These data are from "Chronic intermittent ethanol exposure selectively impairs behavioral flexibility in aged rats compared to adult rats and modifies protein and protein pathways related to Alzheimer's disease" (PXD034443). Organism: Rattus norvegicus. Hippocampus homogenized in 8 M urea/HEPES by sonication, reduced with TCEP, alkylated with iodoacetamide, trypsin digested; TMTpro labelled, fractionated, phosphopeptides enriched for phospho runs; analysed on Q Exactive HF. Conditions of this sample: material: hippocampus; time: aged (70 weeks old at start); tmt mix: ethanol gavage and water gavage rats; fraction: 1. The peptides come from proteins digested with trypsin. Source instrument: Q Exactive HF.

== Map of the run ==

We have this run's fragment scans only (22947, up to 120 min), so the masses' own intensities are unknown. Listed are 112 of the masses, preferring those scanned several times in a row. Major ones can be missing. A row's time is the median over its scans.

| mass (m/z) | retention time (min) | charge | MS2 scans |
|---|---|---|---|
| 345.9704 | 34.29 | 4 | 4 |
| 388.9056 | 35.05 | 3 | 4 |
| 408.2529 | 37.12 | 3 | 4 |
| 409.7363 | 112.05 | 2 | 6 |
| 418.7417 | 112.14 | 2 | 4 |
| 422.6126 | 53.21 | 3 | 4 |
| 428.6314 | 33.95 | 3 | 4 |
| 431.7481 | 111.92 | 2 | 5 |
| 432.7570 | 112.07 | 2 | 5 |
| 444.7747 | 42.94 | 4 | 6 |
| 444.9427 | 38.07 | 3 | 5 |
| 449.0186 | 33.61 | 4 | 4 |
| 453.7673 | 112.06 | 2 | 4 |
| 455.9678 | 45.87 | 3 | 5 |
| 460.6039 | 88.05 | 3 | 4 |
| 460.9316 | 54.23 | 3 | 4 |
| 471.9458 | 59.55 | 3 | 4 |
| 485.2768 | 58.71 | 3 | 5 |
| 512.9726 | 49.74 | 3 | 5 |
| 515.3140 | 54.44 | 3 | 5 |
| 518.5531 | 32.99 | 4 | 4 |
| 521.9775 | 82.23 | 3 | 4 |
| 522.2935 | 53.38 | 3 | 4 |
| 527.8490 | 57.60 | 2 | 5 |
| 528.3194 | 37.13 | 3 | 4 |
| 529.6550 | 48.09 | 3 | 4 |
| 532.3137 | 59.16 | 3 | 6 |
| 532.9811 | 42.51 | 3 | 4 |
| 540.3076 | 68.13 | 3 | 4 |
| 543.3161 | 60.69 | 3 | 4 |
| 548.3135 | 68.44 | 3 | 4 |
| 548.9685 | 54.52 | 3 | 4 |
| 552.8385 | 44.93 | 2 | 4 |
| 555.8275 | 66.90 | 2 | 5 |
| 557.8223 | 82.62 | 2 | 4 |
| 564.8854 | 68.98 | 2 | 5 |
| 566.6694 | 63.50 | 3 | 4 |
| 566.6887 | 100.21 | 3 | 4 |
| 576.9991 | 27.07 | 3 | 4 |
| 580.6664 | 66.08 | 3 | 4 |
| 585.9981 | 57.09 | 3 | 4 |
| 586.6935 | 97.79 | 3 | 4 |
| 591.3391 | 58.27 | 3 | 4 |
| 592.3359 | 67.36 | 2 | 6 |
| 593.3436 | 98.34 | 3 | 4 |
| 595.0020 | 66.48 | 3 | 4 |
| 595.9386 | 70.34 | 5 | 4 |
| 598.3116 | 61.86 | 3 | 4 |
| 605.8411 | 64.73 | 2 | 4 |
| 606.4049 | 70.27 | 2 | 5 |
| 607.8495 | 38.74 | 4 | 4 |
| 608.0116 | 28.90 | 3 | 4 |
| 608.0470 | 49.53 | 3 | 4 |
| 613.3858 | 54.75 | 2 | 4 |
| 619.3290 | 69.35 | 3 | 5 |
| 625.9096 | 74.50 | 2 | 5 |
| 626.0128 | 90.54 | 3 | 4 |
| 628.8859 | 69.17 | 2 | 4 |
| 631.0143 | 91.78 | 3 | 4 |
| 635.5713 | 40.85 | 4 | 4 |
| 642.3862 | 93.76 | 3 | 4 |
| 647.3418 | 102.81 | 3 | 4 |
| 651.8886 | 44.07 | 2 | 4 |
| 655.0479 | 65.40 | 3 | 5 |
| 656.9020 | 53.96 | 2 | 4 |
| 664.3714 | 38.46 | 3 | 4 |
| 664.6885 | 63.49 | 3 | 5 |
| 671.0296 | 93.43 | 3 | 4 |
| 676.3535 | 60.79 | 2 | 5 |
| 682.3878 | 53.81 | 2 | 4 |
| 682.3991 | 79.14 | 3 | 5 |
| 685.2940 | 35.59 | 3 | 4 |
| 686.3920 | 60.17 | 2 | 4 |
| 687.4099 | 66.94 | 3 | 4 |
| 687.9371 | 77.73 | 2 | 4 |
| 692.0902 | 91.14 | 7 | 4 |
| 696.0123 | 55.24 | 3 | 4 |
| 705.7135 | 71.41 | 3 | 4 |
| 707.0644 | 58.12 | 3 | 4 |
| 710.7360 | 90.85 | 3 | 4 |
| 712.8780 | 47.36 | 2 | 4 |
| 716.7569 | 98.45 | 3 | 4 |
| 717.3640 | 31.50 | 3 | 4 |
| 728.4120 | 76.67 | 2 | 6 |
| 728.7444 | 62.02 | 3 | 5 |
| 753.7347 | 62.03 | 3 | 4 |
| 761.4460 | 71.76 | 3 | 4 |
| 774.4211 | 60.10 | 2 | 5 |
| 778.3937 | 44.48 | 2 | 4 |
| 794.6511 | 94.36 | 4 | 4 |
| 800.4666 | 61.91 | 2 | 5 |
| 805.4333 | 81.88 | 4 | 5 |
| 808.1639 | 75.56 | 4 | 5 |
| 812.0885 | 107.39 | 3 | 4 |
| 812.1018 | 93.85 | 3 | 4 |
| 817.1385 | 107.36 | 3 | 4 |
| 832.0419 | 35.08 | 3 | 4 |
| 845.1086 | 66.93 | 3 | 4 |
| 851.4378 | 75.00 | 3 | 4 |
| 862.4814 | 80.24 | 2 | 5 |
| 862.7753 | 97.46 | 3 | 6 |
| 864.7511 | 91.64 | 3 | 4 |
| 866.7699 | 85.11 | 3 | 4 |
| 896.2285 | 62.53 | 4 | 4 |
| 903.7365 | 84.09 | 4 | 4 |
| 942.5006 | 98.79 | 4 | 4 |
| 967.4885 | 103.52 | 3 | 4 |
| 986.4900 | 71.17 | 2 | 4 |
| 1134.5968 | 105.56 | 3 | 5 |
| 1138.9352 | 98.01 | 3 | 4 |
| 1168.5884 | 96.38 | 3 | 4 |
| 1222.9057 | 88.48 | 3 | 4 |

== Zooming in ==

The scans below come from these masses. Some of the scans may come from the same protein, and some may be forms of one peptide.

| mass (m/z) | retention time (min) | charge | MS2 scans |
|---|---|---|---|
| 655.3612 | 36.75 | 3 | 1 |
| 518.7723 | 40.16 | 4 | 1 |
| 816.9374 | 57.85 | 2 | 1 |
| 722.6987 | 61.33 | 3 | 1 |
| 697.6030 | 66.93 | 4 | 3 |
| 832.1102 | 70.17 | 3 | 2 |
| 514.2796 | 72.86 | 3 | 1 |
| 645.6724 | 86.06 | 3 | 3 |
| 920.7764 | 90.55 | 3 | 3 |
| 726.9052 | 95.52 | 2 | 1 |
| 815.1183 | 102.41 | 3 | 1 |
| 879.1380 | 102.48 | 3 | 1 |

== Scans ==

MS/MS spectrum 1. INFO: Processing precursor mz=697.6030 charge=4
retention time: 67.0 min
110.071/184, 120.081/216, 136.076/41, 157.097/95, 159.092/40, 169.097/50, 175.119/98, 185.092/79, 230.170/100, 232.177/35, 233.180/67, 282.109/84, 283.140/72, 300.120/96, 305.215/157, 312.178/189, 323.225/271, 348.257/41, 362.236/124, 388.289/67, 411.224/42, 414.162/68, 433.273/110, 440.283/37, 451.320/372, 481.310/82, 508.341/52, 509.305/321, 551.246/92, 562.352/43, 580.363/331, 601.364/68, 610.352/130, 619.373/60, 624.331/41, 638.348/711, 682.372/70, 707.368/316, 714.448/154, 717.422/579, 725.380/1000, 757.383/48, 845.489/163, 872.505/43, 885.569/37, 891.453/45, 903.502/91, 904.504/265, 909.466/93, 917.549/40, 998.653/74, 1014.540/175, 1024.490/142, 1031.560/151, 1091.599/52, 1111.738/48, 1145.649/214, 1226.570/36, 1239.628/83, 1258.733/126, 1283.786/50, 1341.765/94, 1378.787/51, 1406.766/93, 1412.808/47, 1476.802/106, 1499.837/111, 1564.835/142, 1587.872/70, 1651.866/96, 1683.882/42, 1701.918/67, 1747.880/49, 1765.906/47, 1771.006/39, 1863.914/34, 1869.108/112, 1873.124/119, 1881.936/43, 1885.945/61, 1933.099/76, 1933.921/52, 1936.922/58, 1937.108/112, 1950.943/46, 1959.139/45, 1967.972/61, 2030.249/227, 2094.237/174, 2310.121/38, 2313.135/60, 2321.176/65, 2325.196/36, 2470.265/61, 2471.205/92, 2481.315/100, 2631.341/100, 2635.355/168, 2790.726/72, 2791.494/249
Fragment ions: y1 +K[TMTpro] at 451.320, y2 +E at 580.363, y3 +H at 717.422, y4 +W at 903.502, y5 +Q at 1031.560, b1 +[TMTpro]-G at 362.236, b2 +F at 509.305, b3 +E at 638.348, b4 +S at 725.380, b6 +PS at 909.466, b7 +D at 1024.490, y2-H2O at 562.352, y5-NH3 at 1014.540, b4-H2O at 707.368, b6-H2O at 891.453, a2 at 481.310, a3 at 610.352, int SP-CO at 157.097, int SP at 185.092, int PSD-H2O at 282.109, int PSD at 300.120, int PSDN at 414.162, imm H at 110.071, imm F at 120.081, imm W at 159.092, whole tag at 305.215
First choice: [TMTpro]-GFESPSDNSSAM[Oxidation]LLQWHEK[TMTpro]
Match confidence: secure, 99%
Protein: Actin-related protein 2/3 complex subunit 5 (Arpc5, Q4KLF8)

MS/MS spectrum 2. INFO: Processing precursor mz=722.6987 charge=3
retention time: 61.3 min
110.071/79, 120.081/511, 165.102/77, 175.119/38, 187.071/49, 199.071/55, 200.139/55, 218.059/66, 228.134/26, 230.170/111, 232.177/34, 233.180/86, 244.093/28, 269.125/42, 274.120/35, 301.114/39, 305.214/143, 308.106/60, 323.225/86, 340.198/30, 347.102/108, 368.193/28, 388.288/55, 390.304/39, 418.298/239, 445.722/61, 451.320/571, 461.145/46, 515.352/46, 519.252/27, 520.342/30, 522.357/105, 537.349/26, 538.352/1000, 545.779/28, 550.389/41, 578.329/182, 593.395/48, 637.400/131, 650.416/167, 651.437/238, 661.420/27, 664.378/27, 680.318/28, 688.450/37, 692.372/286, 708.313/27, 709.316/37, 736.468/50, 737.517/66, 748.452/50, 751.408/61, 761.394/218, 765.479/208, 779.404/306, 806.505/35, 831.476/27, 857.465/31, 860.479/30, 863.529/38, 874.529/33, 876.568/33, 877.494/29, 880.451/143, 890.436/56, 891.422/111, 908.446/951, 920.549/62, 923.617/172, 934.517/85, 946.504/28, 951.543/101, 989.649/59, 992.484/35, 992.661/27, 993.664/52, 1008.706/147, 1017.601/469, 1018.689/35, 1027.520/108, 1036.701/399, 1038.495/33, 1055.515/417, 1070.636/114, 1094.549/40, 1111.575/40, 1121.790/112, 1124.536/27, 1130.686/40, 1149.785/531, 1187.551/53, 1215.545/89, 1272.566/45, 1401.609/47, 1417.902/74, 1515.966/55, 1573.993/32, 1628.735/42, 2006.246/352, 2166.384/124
Fragment ions: y1 +K[TMTpro] at 451.320, y2 +S at 538.352, y3 +L at 651.437, y4 +N at 765.479, y6 +GE at 951.543, y7 +C[Carbamidomethyl] at 1111.575, b1 +[TMTpro]-L at 418.298, b2 +C[Carbamidomethyl] at 578.329, b3 +N at 692.372, b4 +S at 779.404, b5 +E at 908.446, b6 +F at 1055.515, b7 +C[Carbamidomethyl] at 1215.545, b8 +G at 1272.566, b9 +E at 1401.609, b11 +NL at 1628.735, y2-H2O at 520.342, y4-NH3 at 748.452, y5-NH3 at 877.494, y6-NH3 at 934.517, y7-NH3 at 1094.549, b4-H2O at 761.394, b5-H2O at 890.436, b5-NH3 at 891.422, b6-NH3 at 1038.495, a1 at 390.304, a3 at 664.378, a4 at 751.408, a5 at 880.451, a6 at 1027.520, a7 at 1187.551, int GE at 187.071, int NL-CO at 200.139, int C[Carbamidomethyl]G at 218.059, int NL at 228.134, int EN at 244.093, int GEN at 301.114, int FC[Carbamidomethyl] at 308.106, int C[Carbamidomethyl]GE at 347.102, int C[Carbamidomethyl]GEN at 461.145, imm F at 120.081, whole tag at 305.214
First choice: [TMTpro]-LC[Carbamidomethyl]NSEFC[Carbamidomethyl]GENLSK[TMTpro]
Match confidence: secure, 99%
Protein: Beclin 1-associated autophagy-related key regulator (Atg14, D4A4K3)

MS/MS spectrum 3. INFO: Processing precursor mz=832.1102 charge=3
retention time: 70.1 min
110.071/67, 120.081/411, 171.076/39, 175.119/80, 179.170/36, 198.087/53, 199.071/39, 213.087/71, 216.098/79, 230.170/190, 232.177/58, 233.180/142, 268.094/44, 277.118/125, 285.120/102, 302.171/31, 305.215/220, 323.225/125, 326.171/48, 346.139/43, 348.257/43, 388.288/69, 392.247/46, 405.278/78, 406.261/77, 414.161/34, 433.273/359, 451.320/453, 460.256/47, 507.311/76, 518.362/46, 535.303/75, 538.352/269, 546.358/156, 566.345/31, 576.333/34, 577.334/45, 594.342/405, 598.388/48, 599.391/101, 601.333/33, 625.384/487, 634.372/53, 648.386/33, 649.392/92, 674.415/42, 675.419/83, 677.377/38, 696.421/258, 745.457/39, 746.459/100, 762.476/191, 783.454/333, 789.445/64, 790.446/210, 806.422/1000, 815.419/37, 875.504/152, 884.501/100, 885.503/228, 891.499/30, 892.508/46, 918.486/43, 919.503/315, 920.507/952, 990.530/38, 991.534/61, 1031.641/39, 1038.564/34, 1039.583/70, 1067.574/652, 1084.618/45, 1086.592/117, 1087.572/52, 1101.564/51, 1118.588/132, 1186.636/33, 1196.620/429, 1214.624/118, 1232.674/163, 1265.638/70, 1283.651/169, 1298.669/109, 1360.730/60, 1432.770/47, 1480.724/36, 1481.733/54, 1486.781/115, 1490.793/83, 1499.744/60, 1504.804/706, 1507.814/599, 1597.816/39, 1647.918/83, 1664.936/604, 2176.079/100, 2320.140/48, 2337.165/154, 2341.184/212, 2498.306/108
Fragment ions: y1 +K[TMTpro] at 451.320, y2 +S at 538.352, y3 +S at 625.384, y4 +A at 696.421, y5 +S at 783.454, y6 +T at 884.501, y8 +SL at 1084.618, b1 +[TMTpro]-T at 406.261, b2 +T at 507.311, b3 +S at 594.342, b5 +PD at 806.422, b6 +L at 919.503, b3-H2O at 576.333, b11-NH3 at 1480.724, a3 at 566.345, int SLT at 302.171, int PDL at 326.171, imm F at 120.081, whole tag at 305.215, b11-NH3 isotope at 1481.733
First choice: [TMTpro]-TTSPDLFESQSLTSASSK[TMTpro]
Match confidence: secure, 99%
Protein: Epsin 2 (Epn2, F1LQ45)

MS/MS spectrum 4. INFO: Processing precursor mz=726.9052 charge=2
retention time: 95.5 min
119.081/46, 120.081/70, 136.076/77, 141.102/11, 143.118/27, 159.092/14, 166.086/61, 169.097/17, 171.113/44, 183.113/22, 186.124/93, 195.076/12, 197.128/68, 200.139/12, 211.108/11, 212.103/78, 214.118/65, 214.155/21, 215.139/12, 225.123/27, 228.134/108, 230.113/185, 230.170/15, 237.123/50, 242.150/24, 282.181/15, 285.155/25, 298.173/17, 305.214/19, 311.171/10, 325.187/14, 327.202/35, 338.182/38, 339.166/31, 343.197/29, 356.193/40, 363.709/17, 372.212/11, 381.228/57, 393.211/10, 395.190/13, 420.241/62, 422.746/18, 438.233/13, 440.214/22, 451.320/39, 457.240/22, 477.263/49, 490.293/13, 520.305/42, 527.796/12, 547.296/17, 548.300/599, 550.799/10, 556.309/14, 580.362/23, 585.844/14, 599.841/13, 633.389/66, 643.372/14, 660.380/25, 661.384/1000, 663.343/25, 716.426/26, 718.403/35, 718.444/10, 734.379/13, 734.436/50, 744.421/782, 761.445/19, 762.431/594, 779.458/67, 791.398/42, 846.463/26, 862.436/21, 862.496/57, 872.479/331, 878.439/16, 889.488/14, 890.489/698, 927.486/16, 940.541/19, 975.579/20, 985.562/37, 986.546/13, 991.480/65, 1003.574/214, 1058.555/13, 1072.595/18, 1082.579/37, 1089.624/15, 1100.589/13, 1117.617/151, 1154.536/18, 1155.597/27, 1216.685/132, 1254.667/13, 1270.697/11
Fragment ions: y1 +F at 166.086, y2 +A at 237.123, b1 +[TMTpro]-D at 420.241, b2 +G at 477.263, b3 +A at 548.300, b4 +L at 661.384, b5 +T at 762.431, b6 +Q at 890.489, b7 +L at 1003.574, b8 +N at 1117.617, b9 +V at 1216.685, b4-H2O at 643.372, b5-H2O at 744.421, b6-H2O at 872.479, b7-H2O at 985.562, b7-NH3 at 986.546, b8-NH3 at 1100.589, b10-NH3 at 1270.697, a3 at 520.305, a4 at 633.389, a5 at 734.436, a6 at 862.496, a7 at 975.579, a8 at 1089.624, int VA-CO at 143.118, int VA at 171.113, int NV-CO at 186.124, int LT-H2O at 197.128, int LN-CO at 200.139, int TQ-H2O at 212.103, int NV at 214.118, int QL-CO at 214.155, int LT at 215.139, int LN at 228.134, int TQ at 230.113, int QL at 242.150, int NVA at 285.155, int LTQ-H2O at 325.187, int LNV at 327.202, int LTQ at 343.197, int QLN at 356.193, int TQLN at 457.240, imm F at 120.081, whole tag at 305.214
First choice: [TMTpro]-DGALTQLNVAF
Match confidence: secure, 99%
Protein: NADPH--cytochrome P450 reductase (Por, P00388)

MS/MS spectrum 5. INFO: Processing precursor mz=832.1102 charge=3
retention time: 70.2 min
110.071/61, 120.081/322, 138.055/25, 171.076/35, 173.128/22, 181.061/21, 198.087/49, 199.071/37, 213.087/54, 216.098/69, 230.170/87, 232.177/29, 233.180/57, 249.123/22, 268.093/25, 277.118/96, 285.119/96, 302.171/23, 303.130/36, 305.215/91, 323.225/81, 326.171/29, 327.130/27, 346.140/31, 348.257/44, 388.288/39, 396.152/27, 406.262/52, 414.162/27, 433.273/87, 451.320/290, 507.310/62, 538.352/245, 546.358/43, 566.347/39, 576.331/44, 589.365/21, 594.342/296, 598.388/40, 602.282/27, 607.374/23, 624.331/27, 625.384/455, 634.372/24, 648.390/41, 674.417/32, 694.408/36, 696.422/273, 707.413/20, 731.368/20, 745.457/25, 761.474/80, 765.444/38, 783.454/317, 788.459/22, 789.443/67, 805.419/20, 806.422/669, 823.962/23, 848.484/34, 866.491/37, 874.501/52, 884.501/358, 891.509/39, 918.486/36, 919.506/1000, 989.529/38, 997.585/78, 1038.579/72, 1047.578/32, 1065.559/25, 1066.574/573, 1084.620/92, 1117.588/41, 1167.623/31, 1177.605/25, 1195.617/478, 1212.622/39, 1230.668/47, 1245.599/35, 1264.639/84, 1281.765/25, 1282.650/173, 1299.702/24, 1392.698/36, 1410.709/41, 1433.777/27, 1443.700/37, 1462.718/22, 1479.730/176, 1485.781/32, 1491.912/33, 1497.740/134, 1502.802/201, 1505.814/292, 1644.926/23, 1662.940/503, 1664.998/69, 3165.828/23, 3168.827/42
The same precursor as scan 3 and at about the same time. Recurring here: scan 3's b6, y1, y2, y3, y4, y5, y6 and y8.
Fragment ions: y1 +K[TMTpro] at 451.320, y2 +S at 538.352, y3 +S at 625.384, y4 +A at 696.422, y5 +S at 783.454, y6 +T at 884.501, y7 +L at 997.585, y8 +S at 1084.620, y10 +SQ at 1299.702, b1 +[TMTpro]-T at 406.262, b2 +T at 507.310, b3 +S at 594.342, b5 +PD at 806.422, b6 +L at 919.506, b7 +F at 1066.574, b8 +E at 1195.617, b9 +S at 1282.650, b10 +Q at 1410.709, b11 +S at 1497.740, y3-H2O at 607.374, y5-H2O at 765.444, y6-H2O at 866.491, b3-H2O at 576.331, b8-H2O at 1177.605, b9-H2O at 1264.639, b10-H2O at 1392.698, b11-H2O at 1479.730, a3 at 566.347, a6 at 891.509, a7 at 1038.579, a8 at 1167.623, int SQ-H2O at 198.087, int PD at 213.087, int SQ at 216.098, int FE-CO at 249.123, int FE at 277.118, int SQS-H2O at 285.119, int SLT at 302.171, int SQS at 303.130, int PDL at 326.171, int PDLFE at 602.282, imm F at 120.081, whole tag at 305.215
First choice: [TMTpro]-TTSPDLFESQSLTSASSK[TMTpro]
Match confidence: secure, 99%
Protein: Epsin 2 (Epn2, F1LQ45)

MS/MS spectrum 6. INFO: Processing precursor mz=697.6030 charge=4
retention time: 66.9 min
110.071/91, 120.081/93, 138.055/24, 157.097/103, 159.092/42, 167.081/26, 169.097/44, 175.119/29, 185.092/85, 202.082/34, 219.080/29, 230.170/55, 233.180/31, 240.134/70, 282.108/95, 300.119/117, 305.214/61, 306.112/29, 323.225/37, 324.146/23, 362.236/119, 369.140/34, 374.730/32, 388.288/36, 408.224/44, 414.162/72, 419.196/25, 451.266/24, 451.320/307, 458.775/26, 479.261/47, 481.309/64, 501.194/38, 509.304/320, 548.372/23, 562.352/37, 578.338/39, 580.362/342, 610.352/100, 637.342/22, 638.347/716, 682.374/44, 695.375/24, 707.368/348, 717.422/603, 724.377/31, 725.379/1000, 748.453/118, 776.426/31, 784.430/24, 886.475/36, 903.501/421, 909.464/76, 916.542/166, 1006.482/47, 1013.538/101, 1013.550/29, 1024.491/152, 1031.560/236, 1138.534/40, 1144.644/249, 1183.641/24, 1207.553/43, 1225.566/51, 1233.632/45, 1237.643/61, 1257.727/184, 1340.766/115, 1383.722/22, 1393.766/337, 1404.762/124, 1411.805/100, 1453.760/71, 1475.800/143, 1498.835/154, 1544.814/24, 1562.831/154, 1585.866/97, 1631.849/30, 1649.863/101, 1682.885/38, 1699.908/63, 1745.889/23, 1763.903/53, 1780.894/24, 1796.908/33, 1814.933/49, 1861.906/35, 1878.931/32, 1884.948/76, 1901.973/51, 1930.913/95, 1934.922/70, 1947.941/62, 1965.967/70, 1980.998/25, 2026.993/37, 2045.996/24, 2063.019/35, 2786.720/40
The same precursor as scan 1 and at about the same time. Recurring here: scan 1's b4, b6, b7, y1, y2, y3, y4 and y5.
Fragment ions: y1 +K[TMTpro] at 451.320, y2 +E at 580.362, y3 +H at 717.422, y4 +W at 903.501, y5 +Q at 1031.560, y6 +L at 1144.644, y7 +L at 1257.727, y8 +M[Oxidation] at 1404.762, y9 +A at 1475.800, y10 +S at 1562.831, y11 +S at 1649.863, y12 +N at 1763.903, y13 +D at 1878.931, y14 +S at 1965.967, y15 +P at 2063.019, b1 +[TMTpro]-G at 362.236, b2 +F at 509.304, b3 +E at 638.347, b4 +S at 725.379, b6 +PS at 909.464, b7 +D at 1024.491, b8 +N at 1138.534, b9 +S at 1225.566, y2-H2O at 562.352, y4-NH3 at 886.475, y5-H2O at 1013.550, y8-CH4SO at 1340.766, y9-CH4SO at 1411.805, y10-CH4SO at 1498.835, y10-H2O at 1544.814, y11-CH4SO at 1585.866, y11-H2O at 1631.849, y12-CH4SO at 1699.908, y12-H2O at 1745.889, y13-CH4SO at 1814.933, y13-NH3 at 1861.906, y14-CH4SO at 1901.973, y14-H2O at 1947.941, y15-NH3 at 2045.996, b4-H2O at 707.368, b7-H2O at 1006.482, b9-H2O at 1207.553, a2 at 481.309, a3 at 610.352, int SP-CO at 157.097, int SP-H2O at 167.081, int SP at 185.092, int NS at 202.082, int AM[Oxidation] at 219.080, int PSD-H2O at 282.108, int PSD at 300.119, int SAM[Oxidation] at 306.112, int WH at 324.146, int PSDN at 414.162, int SAM[Oxidation]L at 419.196, int PSDNS at 501.194, imm H at 110.071, imm F at 120.081, imm W at 159.092, whole tag at 305.214
First choice: [TMTpro]-GFESPSDNSSAM[Oxidation]LLQWHEK[TMTpro]
Match confidence: secure, 99%
Protein: Actin-related protein 2/3 complex subunit 5 (Arpc5, Q4KLF8)

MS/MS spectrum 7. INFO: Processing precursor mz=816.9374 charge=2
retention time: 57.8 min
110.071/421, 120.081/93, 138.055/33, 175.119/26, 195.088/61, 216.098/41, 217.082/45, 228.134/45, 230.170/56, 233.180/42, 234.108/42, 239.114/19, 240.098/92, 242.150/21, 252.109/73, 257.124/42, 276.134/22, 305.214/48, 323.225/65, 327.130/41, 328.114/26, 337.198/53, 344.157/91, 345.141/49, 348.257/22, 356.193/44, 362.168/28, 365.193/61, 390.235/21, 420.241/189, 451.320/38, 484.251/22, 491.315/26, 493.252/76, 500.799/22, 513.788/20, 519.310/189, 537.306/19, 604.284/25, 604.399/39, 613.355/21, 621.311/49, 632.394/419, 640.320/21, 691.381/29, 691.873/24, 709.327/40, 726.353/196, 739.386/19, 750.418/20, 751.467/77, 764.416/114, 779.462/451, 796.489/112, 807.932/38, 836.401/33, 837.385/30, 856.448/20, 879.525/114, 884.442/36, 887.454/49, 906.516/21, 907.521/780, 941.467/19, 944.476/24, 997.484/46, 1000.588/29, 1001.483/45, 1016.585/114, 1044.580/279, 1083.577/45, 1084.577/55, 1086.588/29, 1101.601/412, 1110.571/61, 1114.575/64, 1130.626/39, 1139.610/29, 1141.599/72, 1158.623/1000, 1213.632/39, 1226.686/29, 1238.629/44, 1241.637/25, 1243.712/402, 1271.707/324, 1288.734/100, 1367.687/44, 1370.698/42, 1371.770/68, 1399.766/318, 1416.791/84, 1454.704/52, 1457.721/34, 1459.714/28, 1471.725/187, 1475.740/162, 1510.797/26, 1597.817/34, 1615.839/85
Fragment ions: y2 +QS at 234.108, y3 +Q at 362.168, y7 at 726.353, y9 +FQ at 1001.483, y11 +VL at 1213.632, b1 +[TMTpro]-D at 420.241, b2 +V at 519.310, b3 +L at 632.394, b4 +F at 779.462, b5 +Q at 907.521, b6 +H at 1044.580, b7 +G at 1101.601, b8 +G at 1158.623, b9 +I at 1271.707, b10 +Q at 1399.766, b11++ +Q at 764.416, y2-H2O at 216.098, y2-NH3 at 217.082, y3-H2O at 344.157, y3-NH3 at 345.141, y7-NH3 at 709.327, y8-H2O at 836.401, y8-NH3 at 837.385, b6-H2O++ at 513.788, b7-NH3 at 1084.577, b8-NH3 at 1141.599, b10-H2O++ at 691.381, b10-NH3++ at 691.873, b11-NH3 at 1510.797, a2 at 491.315, a3 at 604.399, a4 at 751.467, a5 at 879.525, a6 at 1016.585, a8 at 1130.626, a9 at 1243.712, a10 at 1371.770, precursor-H2O++ at 807.932, int HG at 195.088, int GGI at 228.134, int IQ at 242.150, int HGG at 252.109, int QQ at 257.124, int FQ at 276.134, int GGIQ at 356.193, int HGGI at 365.193, imm H at 110.071, imm F at 120.081, whole tag at 305.214
First choice: [TMTpro]-DVLFQHGGIQQS
Match confidence: secure, 99%
Protein: Phosphopantothenoylcysteine decarboxylase (Ppcdc, A0A8I6A6H7)

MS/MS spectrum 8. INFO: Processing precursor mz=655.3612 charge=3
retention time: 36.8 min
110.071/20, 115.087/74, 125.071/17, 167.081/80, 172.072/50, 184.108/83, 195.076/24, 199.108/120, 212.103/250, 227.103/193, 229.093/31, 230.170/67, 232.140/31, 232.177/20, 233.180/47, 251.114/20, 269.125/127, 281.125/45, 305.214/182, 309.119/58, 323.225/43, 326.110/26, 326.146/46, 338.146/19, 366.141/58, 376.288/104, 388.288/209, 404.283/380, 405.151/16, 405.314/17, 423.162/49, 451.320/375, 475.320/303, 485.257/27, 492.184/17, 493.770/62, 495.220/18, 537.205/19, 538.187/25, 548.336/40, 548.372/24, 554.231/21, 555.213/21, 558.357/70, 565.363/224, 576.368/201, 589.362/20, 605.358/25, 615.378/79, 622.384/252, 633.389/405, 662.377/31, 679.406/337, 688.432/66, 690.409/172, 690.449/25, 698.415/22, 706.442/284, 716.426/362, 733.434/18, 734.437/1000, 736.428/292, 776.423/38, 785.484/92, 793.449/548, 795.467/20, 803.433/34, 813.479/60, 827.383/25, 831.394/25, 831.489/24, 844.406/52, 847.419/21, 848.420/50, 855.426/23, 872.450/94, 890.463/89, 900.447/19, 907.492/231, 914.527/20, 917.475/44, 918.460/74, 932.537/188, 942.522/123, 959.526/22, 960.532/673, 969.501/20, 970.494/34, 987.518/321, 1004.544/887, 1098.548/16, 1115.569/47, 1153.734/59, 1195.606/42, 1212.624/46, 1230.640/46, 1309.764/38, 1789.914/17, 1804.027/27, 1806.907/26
Fragment ions: y1 +K[TMTpro] at 451.320, y2 +N at 565.363, y3 +G at 622.384, y4 +G at 679.406, y5 +G at 736.428, y6 +G at 793.449, y7 +N at 907.492, y8 +P at 1004.544, y10 +PE at 1230.640, b1 +[TMTpro]-V at 404.283, b2 +A at 475.320, b3 +T at 576.368, b4 +G at 633.389, b5 +T at 734.437, b6 +P at 831.489, b7 +E at 960.532, y2-NH3 at 548.336, y3-NH3 at 605.358, y4-NH3 at 662.377, y6-NH3 at 776.423, y7-NH3 at 890.463, y8-NH3 at 987.518, y9-H2O at 1115.569, y10-H2O at 1212.624, b3-H2O at 558.357, b4-H2O at 615.378, b5-H2O at 716.426, b6-H2O at 813.479, b7-H2O at 942.522, a1 at 376.288, a3 at 548.372, a5 at 706.442, a7 at 932.537, int NG at 172.072, int PN-CO at 184.108, int TP at 199.108, int PN at 212.103, int PE at 227.103, int NGG at 229.093, int PNG at 269.125, int PNGG at 326.146, int PEPNG at 495.220, whole tag at 305.214
First choice: [TMTpro]-VATGTPEPNGGGGNK[TMTpro]
Match confidence: secure, 99%
Protein: Solute carrier family 22, member 17 (Slc22a17, A0A8L2QB08)

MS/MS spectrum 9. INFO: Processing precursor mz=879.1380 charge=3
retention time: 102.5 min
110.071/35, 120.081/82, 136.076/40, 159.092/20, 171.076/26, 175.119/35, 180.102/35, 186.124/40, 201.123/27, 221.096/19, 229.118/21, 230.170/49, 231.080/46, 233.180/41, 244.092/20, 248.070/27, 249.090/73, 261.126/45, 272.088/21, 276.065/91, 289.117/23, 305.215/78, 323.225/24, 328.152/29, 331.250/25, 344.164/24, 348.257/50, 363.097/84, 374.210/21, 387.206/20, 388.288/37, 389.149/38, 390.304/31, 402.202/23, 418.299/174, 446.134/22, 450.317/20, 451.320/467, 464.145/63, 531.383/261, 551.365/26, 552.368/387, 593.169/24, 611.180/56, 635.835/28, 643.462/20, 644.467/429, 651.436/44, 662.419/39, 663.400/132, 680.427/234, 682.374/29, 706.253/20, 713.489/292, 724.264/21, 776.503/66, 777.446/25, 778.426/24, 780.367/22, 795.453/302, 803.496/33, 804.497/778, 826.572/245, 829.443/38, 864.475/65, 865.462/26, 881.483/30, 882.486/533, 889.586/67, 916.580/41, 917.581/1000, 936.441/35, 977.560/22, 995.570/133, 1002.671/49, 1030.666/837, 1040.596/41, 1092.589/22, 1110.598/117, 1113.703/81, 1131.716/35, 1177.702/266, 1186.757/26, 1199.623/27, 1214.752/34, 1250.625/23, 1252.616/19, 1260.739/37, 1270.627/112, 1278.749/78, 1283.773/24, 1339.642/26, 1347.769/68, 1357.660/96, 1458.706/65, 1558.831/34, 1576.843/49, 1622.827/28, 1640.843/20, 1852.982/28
Fragment ions: y1 +K[TMTpro] at 451.320, y2 +T at 552.368, y3 +Q at 680.427, y4 +D at 795.453, y5 +S at 882.486, y6 +L at 995.570, y7 +D at 1110.598, y8 +C[Carbamidomethyl] at 1270.627, y9 +S at 1357.660, y10 +T at 1458.706, b1 +[TMTpro]-L at 418.299, b2 +L at 531.383, b3 +L at 644.467, b4 +C[Carbamidomethyl] at 804.497, b5 +L at 917.581, b6 +L at 1030.666, b7 +M[Oxidation] at 1177.702, b8 +T at 1278.749, b11 +SC[Carbamidomethyl]D at 1640.843, y3-H2O at 662.419, y3-NH3 at 663.400, y4-H2O at 777.446, y4-NH3 at 778.426, y5-H2O at 864.475, y5-NH3 at 865.462, y6-H2O at 977.560, y7-H2O at 1092.589, y8-H2O at 1252.616, y9-H2O at 1339.642, b7-CH4SO at 1113.703, b8-CH4SO at 1214.752, b8-H2O at 1260.739, b9-H2O at 1347.769, b11-CH4SO at 1576.843, b11-H2O at 1622.827, a1 at 390.304, a4 at 776.503, a5 at 889.586, a6 at 1002.671, int LS at 201.123, int M[Oxidation]T-CO at 221.096, int DL at 229.118, int M[Oxidation]T-H2O at 231.080, int DQ at 244.092, int SC[Carbamidomethyl] at 248.070, int M[Oxidation]T at 249.090, int LM[Oxidation] at 261.126, int C[Carbamidomethyl]D at 276.065, int SC[Carbamidomethyl]D at 363.097, int LLM[Oxidation] at 374.210, int LLC[Carbamidomethyl] at 387.206, int C[Carbamidomethyl]DL at 389.149, int TSC[Carbamidomethyl]D at 464.145, whole tag at 305.215
First choice: [TMTpro]-LLLC[Carbamidomethyl]LLM[Oxidation]TSC[Carbamidomethyl]DLSDQTK[TMTpro]
Match confidence: secure, 99%
Protein: cGMP-dependent 3',5'-cyclic phosphodiesterase (Pde2a, Q01062)

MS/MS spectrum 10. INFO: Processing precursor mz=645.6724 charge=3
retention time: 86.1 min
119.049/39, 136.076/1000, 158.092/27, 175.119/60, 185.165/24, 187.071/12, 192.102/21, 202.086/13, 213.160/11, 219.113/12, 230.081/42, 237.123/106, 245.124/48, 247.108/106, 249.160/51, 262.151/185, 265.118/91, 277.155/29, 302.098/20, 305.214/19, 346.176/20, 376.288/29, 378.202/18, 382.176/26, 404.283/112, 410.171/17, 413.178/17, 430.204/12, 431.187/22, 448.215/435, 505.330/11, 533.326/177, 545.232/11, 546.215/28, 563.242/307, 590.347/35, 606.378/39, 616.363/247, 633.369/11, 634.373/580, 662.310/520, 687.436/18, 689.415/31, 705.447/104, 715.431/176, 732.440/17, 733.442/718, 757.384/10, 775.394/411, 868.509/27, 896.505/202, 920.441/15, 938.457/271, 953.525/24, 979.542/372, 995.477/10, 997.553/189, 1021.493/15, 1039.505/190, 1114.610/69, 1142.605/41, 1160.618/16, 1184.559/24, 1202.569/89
Fragment ions: y1 +R at 175.119, y2 +S at 262.151, y4 +GE at 448.215, y5 +D at 563.242, y6 +V at 662.310, y7 +L at 775.394, y8 +Y at 938.457, y9 +T at 1039.505, y10 +Y at 1202.569, b1 +[TMTpro]-V at 404.283, b2 +E at 533.326, b3 +T at 634.373, b4 +V at 733.442, b5 +Y at 896.505, b6 +T at 997.553, b7 +Y at 1160.618, y1-NH3 at 158.092, y2-NH3 at 245.124, y4-H2O at 430.204, y4-NH3 at 431.187, y5-H2O at 545.232, y5-NH3 at 546.215, y7-H2O at 757.384, y8-H2O at 920.441, y9-H2O at 1021.493, y10-H2O at 1184.559, b3-H2O at 616.363, b4-H2O at 715.431, b6-H2O at 979.542, b7-H2O at 1142.605, a1 at 376.288, a2 at 505.330, a3 at 606.378, a4 at 705.447, a5 at 868.509, int LV-CO at 185.165, int GE at 187.071, int LV at 213.160, int YT-CO at 237.123, int YT-H2O at 247.108, int YL-CO at 249.160, int YT at 265.118, int YL at 277.155, int DGE at 302.098, int TYL at 378.202, imm Y at 136.076, whole tag at 305.214
First choice: [TMTpro]-VETVYTYLVDGESR
Match confidence: secure, 99%
Protein: cGMP-dependent 3',5'-cyclic phosphodiesterase (Pde2a, Q01062)

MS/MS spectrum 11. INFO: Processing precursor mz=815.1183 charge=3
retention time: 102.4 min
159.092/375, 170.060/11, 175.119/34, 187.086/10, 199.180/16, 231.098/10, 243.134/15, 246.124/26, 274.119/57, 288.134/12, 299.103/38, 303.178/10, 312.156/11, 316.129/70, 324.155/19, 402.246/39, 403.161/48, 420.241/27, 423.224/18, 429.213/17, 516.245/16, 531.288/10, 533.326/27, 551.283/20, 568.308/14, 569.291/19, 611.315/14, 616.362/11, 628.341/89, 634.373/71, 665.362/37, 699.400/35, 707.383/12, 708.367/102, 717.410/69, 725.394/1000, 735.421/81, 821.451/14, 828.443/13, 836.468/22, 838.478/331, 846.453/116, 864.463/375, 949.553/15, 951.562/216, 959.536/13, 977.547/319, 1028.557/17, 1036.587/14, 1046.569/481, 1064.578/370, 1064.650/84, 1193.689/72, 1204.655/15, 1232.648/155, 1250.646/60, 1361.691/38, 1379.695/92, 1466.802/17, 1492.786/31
Fragment ions: y1 +R at 175.119, y2 +Q at 303.178, y3 +V at 402.246, y4 +E at 531.288, y5 +P at 628.341, y6 +P at 725.394, y7 +I at 838.478, y8 +I at 951.562, y9 +L at 1064.650, y10 +E at 1193.689, y12 +SW at 1466.802, b1 +[TMTpro]-D at 420.241, b2 +L at 533.326, b3 +T at 634.373, b4 +T at 735.421, b5 +E at 864.463, b6 +L at 977.547, b7 +S at 1064.578, b9 +WE at 1379.695, b10 +L at 1492.786, y5-NH3 at 611.315, y6-H2O at 707.383, y6-NH3 at 708.367, y7-NH3 at 821.451, b3-H2O at 616.362, b4-H2O at 717.410, b5-H2O at 846.453, b6-H2O at 959.536, b7-H2O at 1046.569, b8-H2O at 1232.648, b9-H2O at 1361.691, a5 at 836.468, a6 at 949.553, a7 at 1036.587, int TE at 231.098, int EL at 243.134, int SW-CO at 246.124, int SW at 274.119, int WE-CO at 288.134, int WE at 316.129, int PPE at 324.155, int SWE at 403.161, int PPEV at 423.224, int WEL at 429.213, int ELSW at 516.245, int PPEVQ at 551.283, imm W at 159.092
First choice: [TMTpro]-DLTTELSWELIIPPEVQR
Match confidence: secure, 99%
Protein: ER membrane protein complex subunit 1 (Emc1, A0A8I5ZYA8)

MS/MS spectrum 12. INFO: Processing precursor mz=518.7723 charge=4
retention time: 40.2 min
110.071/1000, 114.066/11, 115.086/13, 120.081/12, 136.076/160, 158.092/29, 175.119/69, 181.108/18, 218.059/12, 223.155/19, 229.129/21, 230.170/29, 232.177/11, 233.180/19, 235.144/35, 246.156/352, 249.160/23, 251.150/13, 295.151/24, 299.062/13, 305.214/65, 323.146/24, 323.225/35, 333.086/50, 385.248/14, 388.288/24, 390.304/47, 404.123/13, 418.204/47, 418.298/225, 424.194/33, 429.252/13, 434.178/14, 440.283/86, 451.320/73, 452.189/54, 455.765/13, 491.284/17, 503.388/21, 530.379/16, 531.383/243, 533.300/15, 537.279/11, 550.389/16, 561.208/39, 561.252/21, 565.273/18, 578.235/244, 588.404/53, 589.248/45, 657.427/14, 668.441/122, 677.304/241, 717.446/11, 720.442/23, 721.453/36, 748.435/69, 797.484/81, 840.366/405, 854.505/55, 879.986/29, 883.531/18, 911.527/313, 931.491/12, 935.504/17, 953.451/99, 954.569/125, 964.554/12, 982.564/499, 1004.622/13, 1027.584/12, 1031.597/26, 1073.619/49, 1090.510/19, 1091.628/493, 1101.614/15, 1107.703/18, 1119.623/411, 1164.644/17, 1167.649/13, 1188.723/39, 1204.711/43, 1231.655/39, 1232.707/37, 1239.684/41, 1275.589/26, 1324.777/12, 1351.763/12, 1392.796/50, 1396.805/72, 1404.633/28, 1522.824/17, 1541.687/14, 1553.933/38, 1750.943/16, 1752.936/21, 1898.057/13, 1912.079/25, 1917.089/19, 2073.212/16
Fragment ions: y1 +R at 175.119, y2 +A at 246.156, y4 +GD at 418.204, y5 +C[Carbamidomethyl] at 578.235, y6 +V at 677.304, y7 +Y at 840.366, y8 +I at 953.451, y9 +H at 1090.510, y12 +GGA at 1275.589, y13 +E at 1404.633, y14 +H at 1541.687, b1 +[TMTpro]-L at 418.298, b2 +I at 531.383, b3 +H at 668.441, b4 +E at 797.484, b5 +G at 854.505, b6 +G at 911.527, b7 +A at 982.564, b8 +H at 1119.623, b9 +I at 1232.707, y1-NH3 at 158.092, y2-NH3 at 229.129, y5-NH3 at 561.208, b7-H2O at 964.554, b8-H2O at 1101.614, a1 at 390.304, a2 at 503.388, a6 at 883.531, a7 at 954.569, a8 at 1091.628, a9 at 1204.711, int C[Carbamidomethyl]G at 218.059, int IH-CO at 223.155, int IH at 251.150, int GGAH at 323.146, int C[Carbamidomethyl]GD at 333.086, int C[Carbamidomethyl]GDA at 404.123, imm H at 110.071, imm Y at 136.076, whole tag at 305.214
First choice: [TMTpro]-LIHEGGAHIYVC[Carbamidomethyl]GDAR
Match confidence: secure, 99%
Protein: NADPH--cytochrome P450 reductase (Por, P00388)

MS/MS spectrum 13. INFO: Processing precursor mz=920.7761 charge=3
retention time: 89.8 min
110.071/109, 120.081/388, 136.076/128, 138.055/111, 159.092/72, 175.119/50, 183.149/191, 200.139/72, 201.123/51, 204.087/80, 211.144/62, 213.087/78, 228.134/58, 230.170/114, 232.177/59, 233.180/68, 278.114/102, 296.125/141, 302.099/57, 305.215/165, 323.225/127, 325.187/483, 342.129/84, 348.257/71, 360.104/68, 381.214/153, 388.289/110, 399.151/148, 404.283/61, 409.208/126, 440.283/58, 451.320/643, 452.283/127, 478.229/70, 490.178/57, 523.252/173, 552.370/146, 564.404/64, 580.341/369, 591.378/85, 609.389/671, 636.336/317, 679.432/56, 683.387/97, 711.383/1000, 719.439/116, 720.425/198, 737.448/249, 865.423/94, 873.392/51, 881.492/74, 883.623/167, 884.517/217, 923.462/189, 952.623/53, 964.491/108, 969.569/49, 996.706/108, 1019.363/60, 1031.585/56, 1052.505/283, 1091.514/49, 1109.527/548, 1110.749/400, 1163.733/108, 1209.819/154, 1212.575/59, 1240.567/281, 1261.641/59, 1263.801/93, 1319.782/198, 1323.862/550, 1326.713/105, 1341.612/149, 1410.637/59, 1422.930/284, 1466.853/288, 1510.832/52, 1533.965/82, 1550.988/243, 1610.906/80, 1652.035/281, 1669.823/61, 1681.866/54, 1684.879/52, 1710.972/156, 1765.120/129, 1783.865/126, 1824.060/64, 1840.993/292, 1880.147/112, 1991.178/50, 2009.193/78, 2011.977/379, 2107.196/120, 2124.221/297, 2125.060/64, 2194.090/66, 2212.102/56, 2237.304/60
Fragment ions: none
First choice: not identified

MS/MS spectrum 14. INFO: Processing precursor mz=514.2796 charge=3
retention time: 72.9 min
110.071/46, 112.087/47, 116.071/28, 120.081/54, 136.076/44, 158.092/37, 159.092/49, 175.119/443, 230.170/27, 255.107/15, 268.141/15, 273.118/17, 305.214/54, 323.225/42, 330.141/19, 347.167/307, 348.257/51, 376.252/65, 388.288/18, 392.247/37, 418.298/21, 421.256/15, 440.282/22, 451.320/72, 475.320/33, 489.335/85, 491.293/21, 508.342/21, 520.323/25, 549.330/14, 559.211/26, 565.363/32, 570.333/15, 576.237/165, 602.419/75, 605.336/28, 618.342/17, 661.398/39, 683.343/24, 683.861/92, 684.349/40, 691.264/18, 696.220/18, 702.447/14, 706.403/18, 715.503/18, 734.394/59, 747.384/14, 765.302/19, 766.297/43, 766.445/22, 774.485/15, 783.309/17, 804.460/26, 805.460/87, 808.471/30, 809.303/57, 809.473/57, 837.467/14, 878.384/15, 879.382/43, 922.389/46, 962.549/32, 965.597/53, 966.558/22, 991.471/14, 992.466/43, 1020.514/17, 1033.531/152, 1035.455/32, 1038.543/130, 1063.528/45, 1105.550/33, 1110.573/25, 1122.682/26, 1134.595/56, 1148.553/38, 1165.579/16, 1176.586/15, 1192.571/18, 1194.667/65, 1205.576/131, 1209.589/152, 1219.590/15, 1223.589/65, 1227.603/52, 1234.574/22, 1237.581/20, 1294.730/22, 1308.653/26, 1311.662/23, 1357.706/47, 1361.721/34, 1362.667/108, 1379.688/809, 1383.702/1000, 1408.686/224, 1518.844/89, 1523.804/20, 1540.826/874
Fragment ions: y1 +R at 175.119, y3 +GD at 347.167, y5 +ND at 576.237, y10 at 1165.579, b1 +[TMTpro]-A at 376.252, b2 +I at 489.335, b3 +L at 602.419, b4 +I at 715.503, b6 +LD[Cation:Na] at 965.597, b8 +ND at 1194.667, y1-NH3 at 158.092, y2-NH3 at 273.118, y3-NH3 at 330.141, y5-NH3 at 559.211, y6-NH3 at 696.220, y7-NH3 at 809.303, y8-NH3 at 922.389, y10-NH3 at 1148.553, a1 at 348.257, precursor at 1540.826, imm R-NH3 at 112.087, whole tag at 305.214
First choice: [TMTpro]-AILILDNDGDR + a sodium ion in place of a proton (+21.982 Da) (site open)
Match confidence: probable, 90%
Protein: Coatomer subunit zeta (Copz1, A0A8I6GK73)

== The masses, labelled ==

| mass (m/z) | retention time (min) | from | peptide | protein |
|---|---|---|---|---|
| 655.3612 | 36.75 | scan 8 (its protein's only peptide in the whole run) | [TMTpro]-VATGTPEPNGGGGNK[TMTpro] | Slc22a17 (rests on one peptide) |
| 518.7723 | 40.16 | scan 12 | [TMTpro]-LIHEGGAHIYVC[Carbamidomethyl]GDAR | Por |
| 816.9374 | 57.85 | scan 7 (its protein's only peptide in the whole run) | [TMTpro]-DVLFQHGGIQQS | Ppcdc (rests on one peptide) |
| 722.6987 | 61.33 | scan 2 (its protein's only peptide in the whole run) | [TMTpro]-LC[Carbamidomethyl]NSEFC[Carbamidomethyl]GENLSK[TMTpro] | Atg14 (rests on one peptide) |
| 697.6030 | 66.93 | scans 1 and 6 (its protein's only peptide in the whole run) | [TMTpro]-GFESPSDNSSAM[Oxidation]LLQWHEK[TMTpro] | Arpc5 (rests on one peptide) |
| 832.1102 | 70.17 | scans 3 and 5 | [TMTpro]-TTSPDLFESQSLTSASSK[TMTpro] | Epn2 |
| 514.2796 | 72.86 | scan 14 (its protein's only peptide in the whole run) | [TMTpro]-AILILDNDGDR + a sodium ion in place of a proton (+21.982 Da) (site open) | Copz1 (rests on one peptide) |
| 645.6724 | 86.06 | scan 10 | [TMTpro]-VETVYTYLVDGESR | Pde2a |
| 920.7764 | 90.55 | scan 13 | unknown | - |
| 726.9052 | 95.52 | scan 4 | [TMTpro]-DGALTQLNVAF | Por |
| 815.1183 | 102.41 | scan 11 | [TMTpro]-DLTTELSWELIIPPEVQR | Emc1 |
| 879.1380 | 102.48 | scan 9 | [TMTpro]-LLLC[Carbamidomethyl]LLM[Oxidation]TSC[Carbamidomethyl]DLSDQTK[TMTpro] | Pde2a |

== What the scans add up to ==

- Scans 4 and 12: 2 peptides of NADPH--cytochrome P450 reductase (Por, P00388). These scans cover residues 585-595 and 619-634 of its 678 residues.
- Scans 9 and 10: 2 peptides of cGMP-dependent 3',5'-cyclic phosphodiesterase (Pde2a, Q01062). These scans cover residues 69-82 and 786-802 of its 928 residues.